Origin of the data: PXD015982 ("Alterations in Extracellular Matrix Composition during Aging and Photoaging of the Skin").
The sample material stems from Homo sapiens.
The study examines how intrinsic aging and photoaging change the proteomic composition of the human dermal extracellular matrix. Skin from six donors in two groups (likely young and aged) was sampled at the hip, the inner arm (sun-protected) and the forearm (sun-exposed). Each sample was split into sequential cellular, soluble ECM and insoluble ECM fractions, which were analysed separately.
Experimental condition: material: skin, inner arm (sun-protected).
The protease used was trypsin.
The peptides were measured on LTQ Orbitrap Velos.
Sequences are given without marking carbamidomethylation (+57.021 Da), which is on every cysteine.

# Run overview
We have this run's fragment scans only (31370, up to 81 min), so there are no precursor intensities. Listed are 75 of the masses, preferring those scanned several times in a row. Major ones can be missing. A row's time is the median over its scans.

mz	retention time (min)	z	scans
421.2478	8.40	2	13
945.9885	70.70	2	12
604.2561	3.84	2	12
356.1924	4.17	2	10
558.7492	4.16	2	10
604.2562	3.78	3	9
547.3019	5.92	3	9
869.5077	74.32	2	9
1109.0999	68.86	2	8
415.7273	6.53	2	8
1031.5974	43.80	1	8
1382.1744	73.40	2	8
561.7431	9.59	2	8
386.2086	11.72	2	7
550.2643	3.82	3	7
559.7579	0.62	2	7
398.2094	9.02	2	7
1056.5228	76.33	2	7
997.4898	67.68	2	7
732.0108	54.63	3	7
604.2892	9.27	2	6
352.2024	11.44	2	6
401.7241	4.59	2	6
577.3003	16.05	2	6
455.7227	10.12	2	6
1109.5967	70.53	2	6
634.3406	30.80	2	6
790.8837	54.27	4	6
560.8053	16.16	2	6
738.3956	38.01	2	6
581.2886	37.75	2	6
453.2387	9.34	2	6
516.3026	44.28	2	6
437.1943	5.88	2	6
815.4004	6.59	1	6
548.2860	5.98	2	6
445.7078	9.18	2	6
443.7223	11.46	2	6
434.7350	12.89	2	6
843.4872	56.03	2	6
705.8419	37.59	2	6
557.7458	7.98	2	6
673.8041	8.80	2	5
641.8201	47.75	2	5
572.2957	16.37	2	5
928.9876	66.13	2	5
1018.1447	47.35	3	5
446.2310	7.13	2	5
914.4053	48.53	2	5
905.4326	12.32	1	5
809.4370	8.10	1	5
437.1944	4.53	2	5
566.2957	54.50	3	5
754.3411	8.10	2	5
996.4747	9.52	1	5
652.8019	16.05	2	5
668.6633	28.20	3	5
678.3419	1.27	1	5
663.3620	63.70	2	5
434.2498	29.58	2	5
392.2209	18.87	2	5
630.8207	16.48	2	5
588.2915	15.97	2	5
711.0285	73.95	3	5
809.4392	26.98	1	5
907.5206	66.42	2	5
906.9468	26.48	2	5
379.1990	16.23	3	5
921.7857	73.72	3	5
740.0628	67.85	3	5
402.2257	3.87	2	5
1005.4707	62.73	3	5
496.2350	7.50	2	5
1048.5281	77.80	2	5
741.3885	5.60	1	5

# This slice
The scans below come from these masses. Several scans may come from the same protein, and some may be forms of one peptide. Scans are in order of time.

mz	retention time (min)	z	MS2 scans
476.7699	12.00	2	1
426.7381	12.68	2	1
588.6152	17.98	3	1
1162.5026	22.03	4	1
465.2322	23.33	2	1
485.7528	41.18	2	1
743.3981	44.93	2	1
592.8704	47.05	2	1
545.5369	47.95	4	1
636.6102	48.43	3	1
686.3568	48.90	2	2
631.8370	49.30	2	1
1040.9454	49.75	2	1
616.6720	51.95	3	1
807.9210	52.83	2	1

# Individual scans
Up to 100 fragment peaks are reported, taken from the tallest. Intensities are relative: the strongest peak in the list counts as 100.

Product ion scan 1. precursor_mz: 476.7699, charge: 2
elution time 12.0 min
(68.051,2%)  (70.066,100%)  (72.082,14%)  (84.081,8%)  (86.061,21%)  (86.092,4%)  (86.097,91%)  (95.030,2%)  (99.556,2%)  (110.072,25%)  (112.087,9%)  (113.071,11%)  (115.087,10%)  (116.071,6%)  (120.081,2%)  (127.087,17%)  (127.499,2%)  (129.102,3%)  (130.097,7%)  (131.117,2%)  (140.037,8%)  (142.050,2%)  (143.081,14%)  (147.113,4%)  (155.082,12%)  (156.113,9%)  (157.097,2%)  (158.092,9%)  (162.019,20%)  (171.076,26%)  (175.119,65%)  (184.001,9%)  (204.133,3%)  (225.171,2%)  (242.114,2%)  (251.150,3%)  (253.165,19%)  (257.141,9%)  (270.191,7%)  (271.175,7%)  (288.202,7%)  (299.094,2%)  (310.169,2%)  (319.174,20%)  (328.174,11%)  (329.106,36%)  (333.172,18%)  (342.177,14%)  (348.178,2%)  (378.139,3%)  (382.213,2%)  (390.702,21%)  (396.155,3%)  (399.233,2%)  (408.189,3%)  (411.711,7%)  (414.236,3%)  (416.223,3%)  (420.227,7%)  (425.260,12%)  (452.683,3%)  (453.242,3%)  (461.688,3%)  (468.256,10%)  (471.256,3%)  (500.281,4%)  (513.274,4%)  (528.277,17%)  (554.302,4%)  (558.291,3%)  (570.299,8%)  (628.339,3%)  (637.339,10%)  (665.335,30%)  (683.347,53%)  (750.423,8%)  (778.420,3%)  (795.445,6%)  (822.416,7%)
Ion assignments: 175.119 y1 +R | 288.202 y2 +I | 425.260 y3 +H | 554.302 y4 +E | 683.347 y5 +E | 342.177 y5^2 | 420.227 y6^2 +R | 270.191 b2 +LR | 399.233 b3 +E | 528.277 b4 +E | 665.335 b5 +H | 333.172 b5^2 | 778.420 b6 +I | 158.092 y1-NH3 | 271.175 y2-NH3 | 822.416 y6-NH3 | 411.711 y6-NH3^2 | 253.165 b2-NH3 | 500.281 a4 | 637.339 a5 | 750.423 a6 | 468.256 precursor-NH3^2 | 251.150 int. HI | 86.097 imm. L/I | 110.072 imm. H | 112.087 imm. R-NH3
Plausible peptides:
1. LREEHIR	high

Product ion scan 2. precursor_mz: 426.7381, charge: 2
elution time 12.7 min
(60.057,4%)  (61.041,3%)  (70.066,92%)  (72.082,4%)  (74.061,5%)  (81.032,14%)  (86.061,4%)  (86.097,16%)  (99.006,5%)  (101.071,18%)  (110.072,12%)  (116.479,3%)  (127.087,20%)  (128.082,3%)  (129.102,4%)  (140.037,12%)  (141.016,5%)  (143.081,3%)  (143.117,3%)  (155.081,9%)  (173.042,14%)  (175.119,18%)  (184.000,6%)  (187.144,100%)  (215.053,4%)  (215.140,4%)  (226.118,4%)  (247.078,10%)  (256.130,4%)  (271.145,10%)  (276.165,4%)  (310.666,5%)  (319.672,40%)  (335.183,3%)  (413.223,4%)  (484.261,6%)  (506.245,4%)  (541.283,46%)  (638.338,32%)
Ion assignments: 175.119 y1 +R | 276.165 y2 +T | 413.223 y3 +H | 484.261 y4 +A | 541.283 y5 +G | 271.145 y5^2 | 638.338 y6 +P | 319.672 y6^2 | 215.140 b2 +TL | 310.666 y6-H2O^2 | 74.061 a1 | 187.144 a2 | 127.087 int. PG-CO | 155.081 int. PG | 226.118 int. PGA | 70.066 imm. P | 86.097 imm. L/I | 110.072 imm. H
Plausible peptides:
1. TLPGAHTR	high

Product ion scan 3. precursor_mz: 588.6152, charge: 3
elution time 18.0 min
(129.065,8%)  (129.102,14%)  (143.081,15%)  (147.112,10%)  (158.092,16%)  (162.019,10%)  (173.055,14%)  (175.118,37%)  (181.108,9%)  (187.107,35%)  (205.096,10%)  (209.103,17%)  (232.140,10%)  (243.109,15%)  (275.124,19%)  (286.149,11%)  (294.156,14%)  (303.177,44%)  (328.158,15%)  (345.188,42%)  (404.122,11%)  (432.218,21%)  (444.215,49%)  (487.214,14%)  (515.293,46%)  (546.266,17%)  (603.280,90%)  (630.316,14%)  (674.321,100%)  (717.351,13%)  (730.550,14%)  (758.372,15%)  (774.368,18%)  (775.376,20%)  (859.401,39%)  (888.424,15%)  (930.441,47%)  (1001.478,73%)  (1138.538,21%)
Ion assignments: 175.118 y1 +R | 232.140 y2 +G | 303.177 y3 +A | 432.218 y4 +E | 546.266 y5 +N | 603.280 y6 +G | 674.321 y7 +A | 859.401 y9 +GQ | 930.441 y10 +A | 1001.478 y11 +A | 1138.538 y12 +H | 205.096 b2 +FG | 158.092 y1-NH3 | 286.149 y3-NH3 | 888.424 b9-NH3 | 444.215 b9-H2O^2 | 129.065 int. AG | 143.081 int. AA | 181.108 int. HA-CO | 209.103 int. HA | 243.109 int. GQG | 275.124 int. HH | 294.156 int. GVH
Plausible peptides:
1. FGQGVHHAAGQAGNEAGR	high

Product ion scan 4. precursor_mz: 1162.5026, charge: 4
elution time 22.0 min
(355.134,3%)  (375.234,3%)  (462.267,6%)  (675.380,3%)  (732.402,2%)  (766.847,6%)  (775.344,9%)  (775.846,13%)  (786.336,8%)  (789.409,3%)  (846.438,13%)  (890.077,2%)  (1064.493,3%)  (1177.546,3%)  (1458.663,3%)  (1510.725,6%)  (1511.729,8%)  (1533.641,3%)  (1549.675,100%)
Ion assignments: 1549.675 b15 | 1177.546 y9-NH3
Plausible peptides:
1. DVDLTAPDGSLCSFATTDDFYDDPCFDSPDLRFFEDLDPR	low
2. DYIILGEPSCQSCGSEMNFNVDASDQSMTYESQGPDEKMVK	very low
Another sequence also explains some of the peaks.

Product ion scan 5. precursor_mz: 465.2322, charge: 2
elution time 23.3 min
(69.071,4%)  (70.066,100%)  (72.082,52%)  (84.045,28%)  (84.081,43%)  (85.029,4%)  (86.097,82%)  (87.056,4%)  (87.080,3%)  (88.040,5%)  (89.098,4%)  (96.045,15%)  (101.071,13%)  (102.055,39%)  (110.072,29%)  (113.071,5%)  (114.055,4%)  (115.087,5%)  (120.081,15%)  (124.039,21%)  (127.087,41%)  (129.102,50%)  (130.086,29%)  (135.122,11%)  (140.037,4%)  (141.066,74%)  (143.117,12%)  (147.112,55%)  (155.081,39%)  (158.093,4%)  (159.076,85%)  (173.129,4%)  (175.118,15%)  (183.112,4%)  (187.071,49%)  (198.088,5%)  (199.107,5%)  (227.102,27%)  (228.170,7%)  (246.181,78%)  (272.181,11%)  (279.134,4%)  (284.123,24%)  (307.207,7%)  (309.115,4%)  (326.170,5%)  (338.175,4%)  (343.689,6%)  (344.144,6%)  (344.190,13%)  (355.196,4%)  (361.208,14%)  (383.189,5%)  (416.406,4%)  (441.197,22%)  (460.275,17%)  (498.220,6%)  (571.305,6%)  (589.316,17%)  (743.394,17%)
Ion assignments: 147.112 y1 +K | 246.181 y2 +V | 361.208 y3 +D | 460.275 y4 +V | 589.316 y5 +E | 343.689 y6^2 +P | 743.394 y7 +G | 187.071 b2 +GE | 129.102 y1-H2O | 130.086 y1-NH3 | 228.170 y2-H2O | 571.305 y5-H2O | 159.076 a2 | 127.087 int. GP-CO | 155.081 int. GP | 199.107 int. PE-CO | 227.102 int. PE | 284.123 int. EGP | 326.170 int. PEV | 344.144 int. EVD | 383.189 int. GPEV | 441.197 int. PEVD | 70.066 imm. P | 72.082 imm. V | 84.045 imm. E-H2O | 84.081 imm. K-NH3 | 88.040 imm. D | 102.055 imm. E
Plausible peptides:
1. GEGPEVDVK	high

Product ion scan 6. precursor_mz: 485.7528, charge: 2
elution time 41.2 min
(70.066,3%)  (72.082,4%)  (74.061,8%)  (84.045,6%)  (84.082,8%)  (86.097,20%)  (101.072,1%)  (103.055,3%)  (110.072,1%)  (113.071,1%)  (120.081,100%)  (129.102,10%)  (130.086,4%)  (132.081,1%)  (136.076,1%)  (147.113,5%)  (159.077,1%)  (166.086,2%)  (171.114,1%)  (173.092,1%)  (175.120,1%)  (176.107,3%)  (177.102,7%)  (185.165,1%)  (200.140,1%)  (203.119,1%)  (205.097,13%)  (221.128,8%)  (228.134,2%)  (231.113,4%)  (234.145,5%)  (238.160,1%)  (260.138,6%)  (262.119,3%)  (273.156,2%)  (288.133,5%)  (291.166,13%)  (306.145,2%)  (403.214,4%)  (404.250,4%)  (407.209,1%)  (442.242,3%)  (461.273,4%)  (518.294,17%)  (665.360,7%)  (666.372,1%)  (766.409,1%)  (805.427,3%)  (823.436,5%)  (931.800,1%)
Ion assignments: 147.113 y1 +K | 234.145 y2 +S | 291.166 y3 +G | 404.250 y4 +L | 461.273 y5 +G | 518.294 y6 +G | 665.360 y7 +F | 766.409 y8 +T | 823.436 y9 +G | 205.097 b2 +FG | 306.145 b3 +T | 129.102 y1-H2O | 130.086 y1-NH3 | 273.156 y3-H2O | 805.427 y9-H2O | 403.214 y9-H2O^2 | 288.133 b3-H2O | 177.102 a2 | 159.077 int. GT | 171.114 int. GL | 228.134 int. GGL | 262.119 int. FGG | 74.061 imm. T | 84.082 imm. K-NH3 | 86.097 imm. L/I | 120.081 imm. F
Plausible peptides:
1. FGTFGGLGSK	high

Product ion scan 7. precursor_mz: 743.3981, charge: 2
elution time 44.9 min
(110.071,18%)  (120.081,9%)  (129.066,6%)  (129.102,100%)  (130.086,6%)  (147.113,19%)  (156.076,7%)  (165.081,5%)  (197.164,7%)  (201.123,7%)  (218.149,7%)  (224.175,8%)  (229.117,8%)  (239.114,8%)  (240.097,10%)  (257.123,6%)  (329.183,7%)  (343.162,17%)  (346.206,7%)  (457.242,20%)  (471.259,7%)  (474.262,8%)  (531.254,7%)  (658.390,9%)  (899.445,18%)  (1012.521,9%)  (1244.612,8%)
Ion assignments: 147.113 y1 +K | 218.149 y2 +A | 346.206 y3 +Q | 474.262 y4 +Q | 658.390 y6 +AL | 1244.612 y11 | 471.259 b4 | 899.445 b8 | 1012.521 b9 +L | 129.102 y1-H2O | 130.086 y1-NH3 | 201.123 y2-NH3 | 329.183 y3-NH3 | 457.242 y4-NH3 | 224.175 b2-H2O | 229.117 int. DL | 257.123 int. QQ | 343.162 int. LND
Plausible peptides:
1. KLNDLEDALQQAK	high

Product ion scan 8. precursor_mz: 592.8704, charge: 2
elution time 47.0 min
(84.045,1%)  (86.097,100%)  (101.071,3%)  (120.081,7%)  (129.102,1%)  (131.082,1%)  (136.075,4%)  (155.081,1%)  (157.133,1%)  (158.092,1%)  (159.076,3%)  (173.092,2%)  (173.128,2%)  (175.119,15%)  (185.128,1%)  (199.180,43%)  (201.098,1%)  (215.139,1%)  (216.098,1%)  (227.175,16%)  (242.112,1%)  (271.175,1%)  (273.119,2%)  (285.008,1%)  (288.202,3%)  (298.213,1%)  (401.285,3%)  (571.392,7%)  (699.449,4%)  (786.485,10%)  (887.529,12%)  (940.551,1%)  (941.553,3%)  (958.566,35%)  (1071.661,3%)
Ion assignments: 175.119 y1 +R | 288.202 y2 +I | 401.285 y3 +L | 571.392 y5 +GL | 699.449 y6 +Q | 786.485 y7 +S | 887.529 y8 +T | 958.566 y9 +A | 227.175 b2 +II | 298.213 b3 +A | 158.092 y1-NH3 | 271.175 y2-NH3 | 940.551 y9-H2O | 199.180 a2 | 155.081 int. AT-H2O | 157.133 int. IA-CO | 173.092 int. AT | 185.128 int. IA | 216.098 int. SQ | 273.119 int. SQG | 84.045 imm. Q-NH3 | 86.097 imm. L/I | 101.071 imm. Q
Plausible peptides:
1. IIATSQGLLIR	high

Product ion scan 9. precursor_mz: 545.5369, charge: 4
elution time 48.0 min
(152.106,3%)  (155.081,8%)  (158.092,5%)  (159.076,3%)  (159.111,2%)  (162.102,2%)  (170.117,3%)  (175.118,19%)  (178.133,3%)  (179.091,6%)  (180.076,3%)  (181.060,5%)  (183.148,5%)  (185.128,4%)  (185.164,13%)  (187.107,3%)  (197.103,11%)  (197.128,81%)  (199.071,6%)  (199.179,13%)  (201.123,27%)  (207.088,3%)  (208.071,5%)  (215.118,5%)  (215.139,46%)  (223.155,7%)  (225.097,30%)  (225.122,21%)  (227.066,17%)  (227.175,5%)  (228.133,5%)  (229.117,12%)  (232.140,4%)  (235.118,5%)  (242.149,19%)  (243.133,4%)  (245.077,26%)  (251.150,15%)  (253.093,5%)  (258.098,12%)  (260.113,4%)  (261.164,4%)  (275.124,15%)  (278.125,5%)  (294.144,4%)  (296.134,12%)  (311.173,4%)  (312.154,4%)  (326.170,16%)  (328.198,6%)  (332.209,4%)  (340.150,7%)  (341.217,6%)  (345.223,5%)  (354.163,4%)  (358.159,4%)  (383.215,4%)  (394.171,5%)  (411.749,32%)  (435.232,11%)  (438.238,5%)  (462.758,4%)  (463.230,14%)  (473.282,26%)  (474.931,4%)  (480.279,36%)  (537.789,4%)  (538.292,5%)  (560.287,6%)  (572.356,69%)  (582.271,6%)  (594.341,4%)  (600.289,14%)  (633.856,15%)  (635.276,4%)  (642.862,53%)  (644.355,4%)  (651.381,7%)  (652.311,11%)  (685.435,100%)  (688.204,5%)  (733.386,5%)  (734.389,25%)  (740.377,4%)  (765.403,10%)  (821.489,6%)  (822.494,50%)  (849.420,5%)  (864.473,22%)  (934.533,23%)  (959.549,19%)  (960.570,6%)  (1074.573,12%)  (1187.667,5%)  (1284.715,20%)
Ion assignments: 175.118 y1 +R | 232.140 y2 +G | 345.223 y3 +L | 473.282 y4 +Q | 572.356 y5 +V | 685.435 y6 +L | 822.494 y7 +H | 411.749 y7^2 | 959.549 y8 +H | 480.279 y8^2 | 1074.573 y9 +D | 537.789 y9^2 | 1187.667 y10 +L | 594.341 y10^2 | 1284.715 y11 +P | 642.862 y11^2 | 243.133 b2 +EL | 600.289 b5 +EDL | 158.092 y1-NH3 | 215.118 y2-NH3 | 328.198 y3-NH3 | 633.856 y11-H2O^2 | 225.122 b2-H2O | 354.163 b3-H2O | 582.271 b5-H2O | 215.139 a2 | 159.076 int. AS | 185.128 int. LA | 197.103 int. SH-CO | 201.123 int. DL-CO | 207.088 int. SH-H2O | 223.155 int. HL-CO | 225.097 int. SH | 227.066 int. ED-H2O | 228.133 int. VQ | 229.117 int. DL | 235.118 int. HP | 242.149 int. QL | 245.077 int. ED | 251.150 int. HL | 253.093 int. DH | 275.124 int. HH | 278.125 int. ASH-H2O | 296.134 int. ASH | 326.170 int. PLD | 340.150 int. LED-H2O | 341.217 int. LVQ | 358.159 int. LED | 435.232 int. SHPL | 463.230 int. HPLD | 538.292 y9^2 13C
Plausible peptides:
1. ELEDLASHPLDHHLVQLGR	high

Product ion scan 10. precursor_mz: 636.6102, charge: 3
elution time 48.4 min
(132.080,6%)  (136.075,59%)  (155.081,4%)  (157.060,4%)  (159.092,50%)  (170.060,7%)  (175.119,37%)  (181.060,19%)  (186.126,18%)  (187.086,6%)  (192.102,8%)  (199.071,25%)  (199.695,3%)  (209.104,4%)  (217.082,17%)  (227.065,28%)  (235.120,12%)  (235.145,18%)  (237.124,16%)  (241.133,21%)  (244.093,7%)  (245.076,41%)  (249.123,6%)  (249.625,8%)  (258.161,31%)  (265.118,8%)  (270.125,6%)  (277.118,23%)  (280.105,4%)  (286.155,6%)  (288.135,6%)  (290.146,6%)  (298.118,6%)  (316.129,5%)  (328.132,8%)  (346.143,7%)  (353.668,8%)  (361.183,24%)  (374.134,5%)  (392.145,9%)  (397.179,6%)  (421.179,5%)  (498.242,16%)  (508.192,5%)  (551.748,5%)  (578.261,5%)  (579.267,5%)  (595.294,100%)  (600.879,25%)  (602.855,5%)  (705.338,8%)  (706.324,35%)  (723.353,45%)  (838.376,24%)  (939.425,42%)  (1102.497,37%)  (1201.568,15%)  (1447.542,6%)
Ion assignments: 175.119 y1 +R | 290.146 y2 +D | 361.183 y3 +A | 498.242 y4 +H | 249.625 y4^2 | 595.294 y5 +P | 723.353 y6 +Q | 838.376 y7 +D | 939.425 y8 +T | 1102.497 y9 +Y | 551.748 y9^2 | 1201.568 y10 +V | 245.076 b2 +ED | 392.145 b3 +F | 705.338 y6-H2O | 706.324 y6-NH3 | 353.668 y6-NH3^2 | 227.065 b2-H2O | 374.134 b3-H2O | 217.082 a2 | 209.104 int. HA | 235.120 int. PH | 237.124 int. YT-CO | 244.093 int. DQ | 249.123 int. FE-CO | 258.161 int. WV-CO | 265.118 int. YT | 277.118 int. FE | 286.155 int. WV | 288.135 int. EW-CO | 298.118 int. EW-H2O | 316.129 int. EW | 578.261 int. EWVY | 136.075 imm. Y | 159.092 imm. W
Plausible peptides:
1. EDFEWVYTDQPHADR	high

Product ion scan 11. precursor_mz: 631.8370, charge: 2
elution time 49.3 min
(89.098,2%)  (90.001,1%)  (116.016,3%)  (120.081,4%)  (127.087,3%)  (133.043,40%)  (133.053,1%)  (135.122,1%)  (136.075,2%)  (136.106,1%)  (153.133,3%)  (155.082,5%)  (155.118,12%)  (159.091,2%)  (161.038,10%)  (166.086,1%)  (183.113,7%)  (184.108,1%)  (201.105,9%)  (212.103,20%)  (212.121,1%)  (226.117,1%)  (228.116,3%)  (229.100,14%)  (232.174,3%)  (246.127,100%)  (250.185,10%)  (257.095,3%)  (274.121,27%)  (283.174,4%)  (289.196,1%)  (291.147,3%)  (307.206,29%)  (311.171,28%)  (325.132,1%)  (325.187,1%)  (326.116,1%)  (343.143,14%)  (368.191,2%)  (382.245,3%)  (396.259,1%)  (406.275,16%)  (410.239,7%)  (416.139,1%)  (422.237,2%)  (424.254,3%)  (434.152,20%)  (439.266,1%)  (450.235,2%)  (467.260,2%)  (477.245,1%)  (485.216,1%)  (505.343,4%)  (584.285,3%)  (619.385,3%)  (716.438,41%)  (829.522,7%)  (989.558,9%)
Ion assignments: 153.133 y1 +K[Label:13C(6)] | 250.185 y2 +P | 307.206 y3 +G | 406.275 y4 +V | 505.343 y5 +V | 619.385 y6 +N | 716.438 y7 +P | 829.522 y8 +L | 989.558 y9 +C | 274.121 b2 +CL | 434.152 b3 +C | 135.122 y1-H2O | 136.106 y1-NH3 | 232.174 y2-H2O | 289.196 y3-H2O | 416.139 b3-H2O | 133.043 a1 | 246.127 a2 | 127.087 int. GP-CO | 155.082 int. GP | 184.108 int. PN-CO | 212.103 int. PN | 311.171 int. PNV | 325.187 int. LPN | 410.239 int. PNVV | 424.254 int. LPNV | 467.260 int. PNVVG | 485.216 int. CLPN
Plausible peptides:
1. CLCLPNVVGPK[Label:13C(6)]	high

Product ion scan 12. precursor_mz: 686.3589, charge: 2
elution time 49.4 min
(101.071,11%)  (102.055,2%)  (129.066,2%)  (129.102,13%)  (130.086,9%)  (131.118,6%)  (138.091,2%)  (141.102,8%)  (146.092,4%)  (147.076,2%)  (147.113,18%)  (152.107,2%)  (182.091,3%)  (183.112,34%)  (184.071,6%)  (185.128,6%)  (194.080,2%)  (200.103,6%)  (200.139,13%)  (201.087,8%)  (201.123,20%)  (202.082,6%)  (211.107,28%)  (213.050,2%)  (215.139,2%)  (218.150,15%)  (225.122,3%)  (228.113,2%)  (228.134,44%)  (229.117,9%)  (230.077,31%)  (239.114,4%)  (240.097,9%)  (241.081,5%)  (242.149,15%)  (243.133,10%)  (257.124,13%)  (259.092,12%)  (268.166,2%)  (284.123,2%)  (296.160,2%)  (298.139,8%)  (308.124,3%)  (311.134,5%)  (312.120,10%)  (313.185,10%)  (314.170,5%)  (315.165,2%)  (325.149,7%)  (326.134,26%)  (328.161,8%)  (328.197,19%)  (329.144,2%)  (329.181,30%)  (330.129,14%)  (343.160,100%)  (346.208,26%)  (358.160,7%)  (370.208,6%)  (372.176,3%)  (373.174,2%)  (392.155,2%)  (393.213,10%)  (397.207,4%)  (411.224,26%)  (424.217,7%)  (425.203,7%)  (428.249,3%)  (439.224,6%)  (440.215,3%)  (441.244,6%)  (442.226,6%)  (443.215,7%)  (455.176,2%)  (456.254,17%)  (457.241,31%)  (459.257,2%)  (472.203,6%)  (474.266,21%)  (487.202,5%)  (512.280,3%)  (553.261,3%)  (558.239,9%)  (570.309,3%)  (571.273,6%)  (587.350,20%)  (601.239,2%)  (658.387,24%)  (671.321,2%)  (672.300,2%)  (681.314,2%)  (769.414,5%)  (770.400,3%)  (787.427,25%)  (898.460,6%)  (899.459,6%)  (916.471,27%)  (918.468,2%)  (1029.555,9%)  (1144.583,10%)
Ion assignments: 147.113 y1 +K | 218.150 y2 +A | 346.208 y3 +Q | 474.266 y4 +Q | 587.350 y5 +L | 658.387 y6 +A | 787.427 y7 +E | 916.471 y8 +E | 1029.555 y9 +L | 1144.583 y10 +D | 228.134 b2 +LN | 343.160 b3 +D | 129.102 y1-H2O | 130.086 y1-NH3 | 201.123 y2-NH3 | 328.197 y3-H2O | 329.181 y3-NH3 | 456.254 y4-H2O | 457.241 y4-NH3 | 769.414 y7-H2O | 770.400 y7-NH3 | 211.107 b2-NH3 | 325.149 b3-H2O | 326.134 b3-NH3 | 200.139 a2 | 315.165 a3 | 185.128 int. AL | 200.103 int. QA | 201.087 int. EA | 202.082 int. ND-CO | 215.139 int. LE-CO | 225.122 int. LE-H2O | 229.117 int. DL | 230.077 int. ND | 241.081 int. EE-H2O | 242.149 int. LQ | 243.133 int. LE | 257.124 int. QQ | 259.092 int. EE | 296.160 int. EAL-H2O | 312.120 int. EEA-H2O | 313.185 int. ALQ | 314.170 int. EAL | 328.161 int. QQA | 330.129 int. EEA | 358.160 int. DLE | 370.208 int. LQQ | 372.176 int. LEE | 441.244 int. ALQQ | 442.226 int. EALQ | 443.215 int. LEEA | 472.203 int. NDLE | 487.202 int. DLEE | 101.071 imm. Q | 102.055 imm. E
Plausible peptides:
1. LNDLEEALQQAK	high

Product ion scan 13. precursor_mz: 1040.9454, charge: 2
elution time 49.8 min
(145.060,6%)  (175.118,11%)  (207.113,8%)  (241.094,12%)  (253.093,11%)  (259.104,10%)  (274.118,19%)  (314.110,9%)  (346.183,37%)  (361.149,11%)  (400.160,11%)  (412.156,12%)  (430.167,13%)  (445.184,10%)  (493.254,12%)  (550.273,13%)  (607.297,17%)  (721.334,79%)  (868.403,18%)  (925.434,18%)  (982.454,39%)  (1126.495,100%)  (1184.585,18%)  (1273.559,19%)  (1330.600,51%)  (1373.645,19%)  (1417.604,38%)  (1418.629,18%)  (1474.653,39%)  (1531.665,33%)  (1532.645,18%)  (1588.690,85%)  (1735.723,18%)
Ion assignments: 175.118 y1 +R | 346.183 y4 +GGG | 493.254 y5 +F | 550.273 y6 +G | 607.297 y7 +G | 721.334 y9 +GG | 868.403 y10 +F | 925.434 y11 +G | 982.454 y12 +G | 1126.495 y14 +SG | 1273.559 y15 +F | 1330.600 y16 +G | 1474.653 y18 +GS | 1531.665 y19 +G | 1588.690 y20 +G | 259.104 b4 | 1417.604 b18 | 1735.723 b22 | 241.094 b4-H2O | 145.060 int. GS
Plausible peptides:
1. GGGSSFGGGSGFSGGGFGGGGFGGGR	high

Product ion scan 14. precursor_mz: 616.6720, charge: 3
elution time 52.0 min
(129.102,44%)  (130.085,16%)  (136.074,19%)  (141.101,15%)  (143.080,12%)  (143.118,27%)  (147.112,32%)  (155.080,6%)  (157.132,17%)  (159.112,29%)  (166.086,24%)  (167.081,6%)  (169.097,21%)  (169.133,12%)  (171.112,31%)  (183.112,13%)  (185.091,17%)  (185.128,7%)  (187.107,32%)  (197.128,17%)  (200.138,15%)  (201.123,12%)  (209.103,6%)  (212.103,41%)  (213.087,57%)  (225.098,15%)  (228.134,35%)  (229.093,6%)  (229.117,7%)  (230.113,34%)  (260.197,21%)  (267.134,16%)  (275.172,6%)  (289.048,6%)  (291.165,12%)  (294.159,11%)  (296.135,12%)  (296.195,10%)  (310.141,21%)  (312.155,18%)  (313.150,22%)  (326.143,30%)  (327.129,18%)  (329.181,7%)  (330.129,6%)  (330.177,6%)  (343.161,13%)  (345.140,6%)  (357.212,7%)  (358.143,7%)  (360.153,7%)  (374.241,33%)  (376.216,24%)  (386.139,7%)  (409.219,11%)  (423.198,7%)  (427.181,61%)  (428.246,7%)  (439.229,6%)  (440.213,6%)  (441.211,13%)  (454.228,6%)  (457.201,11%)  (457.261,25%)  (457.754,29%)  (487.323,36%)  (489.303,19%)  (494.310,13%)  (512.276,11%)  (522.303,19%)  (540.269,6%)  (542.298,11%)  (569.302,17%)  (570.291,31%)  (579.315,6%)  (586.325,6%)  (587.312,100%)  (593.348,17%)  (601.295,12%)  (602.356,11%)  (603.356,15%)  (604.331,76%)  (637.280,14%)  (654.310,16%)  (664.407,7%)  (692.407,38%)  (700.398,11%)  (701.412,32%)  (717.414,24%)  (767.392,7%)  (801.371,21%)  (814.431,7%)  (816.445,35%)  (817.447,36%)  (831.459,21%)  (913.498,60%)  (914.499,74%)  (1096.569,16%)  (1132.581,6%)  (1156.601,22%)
Ion assignments: 147.112 y1 +K | 275.172 y2 +Q | 376.216 y3 +T | 587.312 y5 +PN | 294.159 y5^2 | 700.398 y6 +L | 1156.601 y10 | 171.112 b2 +VA | 692.407 b7 | 129.102 y1-H2O | 130.085 y1-NH3 | 569.302 y5-H2O | 570.291 y5-NH3 | 603.356 b6-H2O | 143.118 a2 | 664.407 a7
Plausible peptides:
1. VALLSHAPPDFLPNTQK	fairly high
Likely interfering peptide: VSMPDVDLNLK/2 at m/z 615.82, with 187.107 b2 | 260.197 y2 | 374.241 y3 | 487.323 y4 | 701.412 y6 | 816.445 y7 | 913.498 y8

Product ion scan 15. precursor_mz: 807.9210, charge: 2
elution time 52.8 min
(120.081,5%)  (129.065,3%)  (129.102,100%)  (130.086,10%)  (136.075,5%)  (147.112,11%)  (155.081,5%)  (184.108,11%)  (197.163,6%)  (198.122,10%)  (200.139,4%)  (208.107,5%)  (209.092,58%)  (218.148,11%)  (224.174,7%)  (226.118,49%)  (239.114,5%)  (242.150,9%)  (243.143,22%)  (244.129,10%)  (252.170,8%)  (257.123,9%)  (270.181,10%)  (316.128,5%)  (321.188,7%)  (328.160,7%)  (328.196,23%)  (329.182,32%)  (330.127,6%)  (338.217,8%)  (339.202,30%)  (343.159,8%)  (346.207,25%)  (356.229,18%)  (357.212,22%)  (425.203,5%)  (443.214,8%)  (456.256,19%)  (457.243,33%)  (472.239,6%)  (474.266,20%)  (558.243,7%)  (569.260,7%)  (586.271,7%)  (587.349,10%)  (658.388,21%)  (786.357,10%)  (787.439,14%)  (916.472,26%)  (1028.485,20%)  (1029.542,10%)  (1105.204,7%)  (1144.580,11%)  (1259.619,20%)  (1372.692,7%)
Against scan 12, this peptide measures about 243.12 Da heavier. Recurring here: scan 12's y2, y3, y4, y5, y6, y8, y9 and y10.
Ion assignments: 147.112 y1 +K | 218.148 y2 +A | 346.207 y3 +Q | 474.266 y4 +Q | 587.349 y5 +L | 658.388 y6 +A | 916.472 y8 +EE | 1029.542 y9 +L | 1144.580 y10 +D | 1259.619 y11 +N[Deamidated] | 1372.692 y12 +L | 243.143 b2 +NK | 356.229 b3 +L | 1028.485 b9 | 129.102 y1-H2O | 130.086 y1-NH3 | 200.139 y2-H2O | 328.196 y3-H2O | 329.182 y3-NH3 | 456.256 y4-H2O | 457.243 y4-NH3 | 226.118 b2-NH3 | 338.217 b3-H2O | 339.202 b3-NH3 | 569.260 b5-NH3 | 242.150 int. LQ | 257.123 int. QQ | 328.160 int. QQA | 330.127 int. EEA | 357.212 int. KLN[Deamidated] | 443.214 int. LEEA | 472.239 int. KLN[Deamidated]D
Plausible peptides:
1. NKLN[Deamidated]DLEEALQQAK	high

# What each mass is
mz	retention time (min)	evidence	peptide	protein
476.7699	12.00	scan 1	LREEHIR	COL6A6 (or a close relative)
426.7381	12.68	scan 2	TLPGAHTR	COL6A6
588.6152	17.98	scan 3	FGQGVHHAAGQAGNEAGR	SBSN
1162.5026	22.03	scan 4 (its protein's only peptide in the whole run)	DVDLTAPDGSLCSFATTDDFYDDPCFDSPDLRFFEDLDPR (uncertain)	MYOD1, if the peptide is right (rests on one peptide)
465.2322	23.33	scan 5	GEGPEVDVK	AHNAK
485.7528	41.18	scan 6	FGTFGGLGSK	AHNAK
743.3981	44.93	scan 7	KLNDLEDALQQAK	KRT1 (or a close relative)
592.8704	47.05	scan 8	IIATSQGLLIR	SEMA3C
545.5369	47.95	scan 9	ELEDLASHPLDHHLVQLGR	COL6A6
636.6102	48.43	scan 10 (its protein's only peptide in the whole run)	EDFEWVYTDQPHADR	DEGS1 (rests on one peptide)
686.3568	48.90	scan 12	LNDLEEALQQAK	KRT2 (or a close relative)
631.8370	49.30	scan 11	CLCLPNVVGPK[Label:13C(6)]	LAMB3
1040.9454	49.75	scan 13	GGGSSFGGGSGFSGGGFGGGGFGGGR	KRT2 (or a close relative)
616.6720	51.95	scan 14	VALLSHAPPDFLPNTQK	COL6A6
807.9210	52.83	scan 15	NKLN[Deamidated]DLEEALQQAK	KRT2 (or a close relative)

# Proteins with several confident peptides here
- Scans 1, 2, 9 and 14: 4 peptides of Collagen alpha-6(VI) chain (COL6A6, A6NMZ7). These scans cover residues 560-566, 1857-1864, 2010-2026 and 2128-2146 of its 2263 residues. 1 of the peptides could also come from a close relative.
- Scans 5 and 6: 2 peptides of Neuroblast differentiation-associated protein AHNAK (AHNAK, Q09666). These scans cover residues 1397-1405 and 5822-5831 of its 5890 residues.
- Scans 12, 13 and 15: 3 peptides of Keratin, type II cytoskeletal 2 epidermal (KRT2, P35908). These scans cover residues 97-122 and 440-453 of its 639 residues.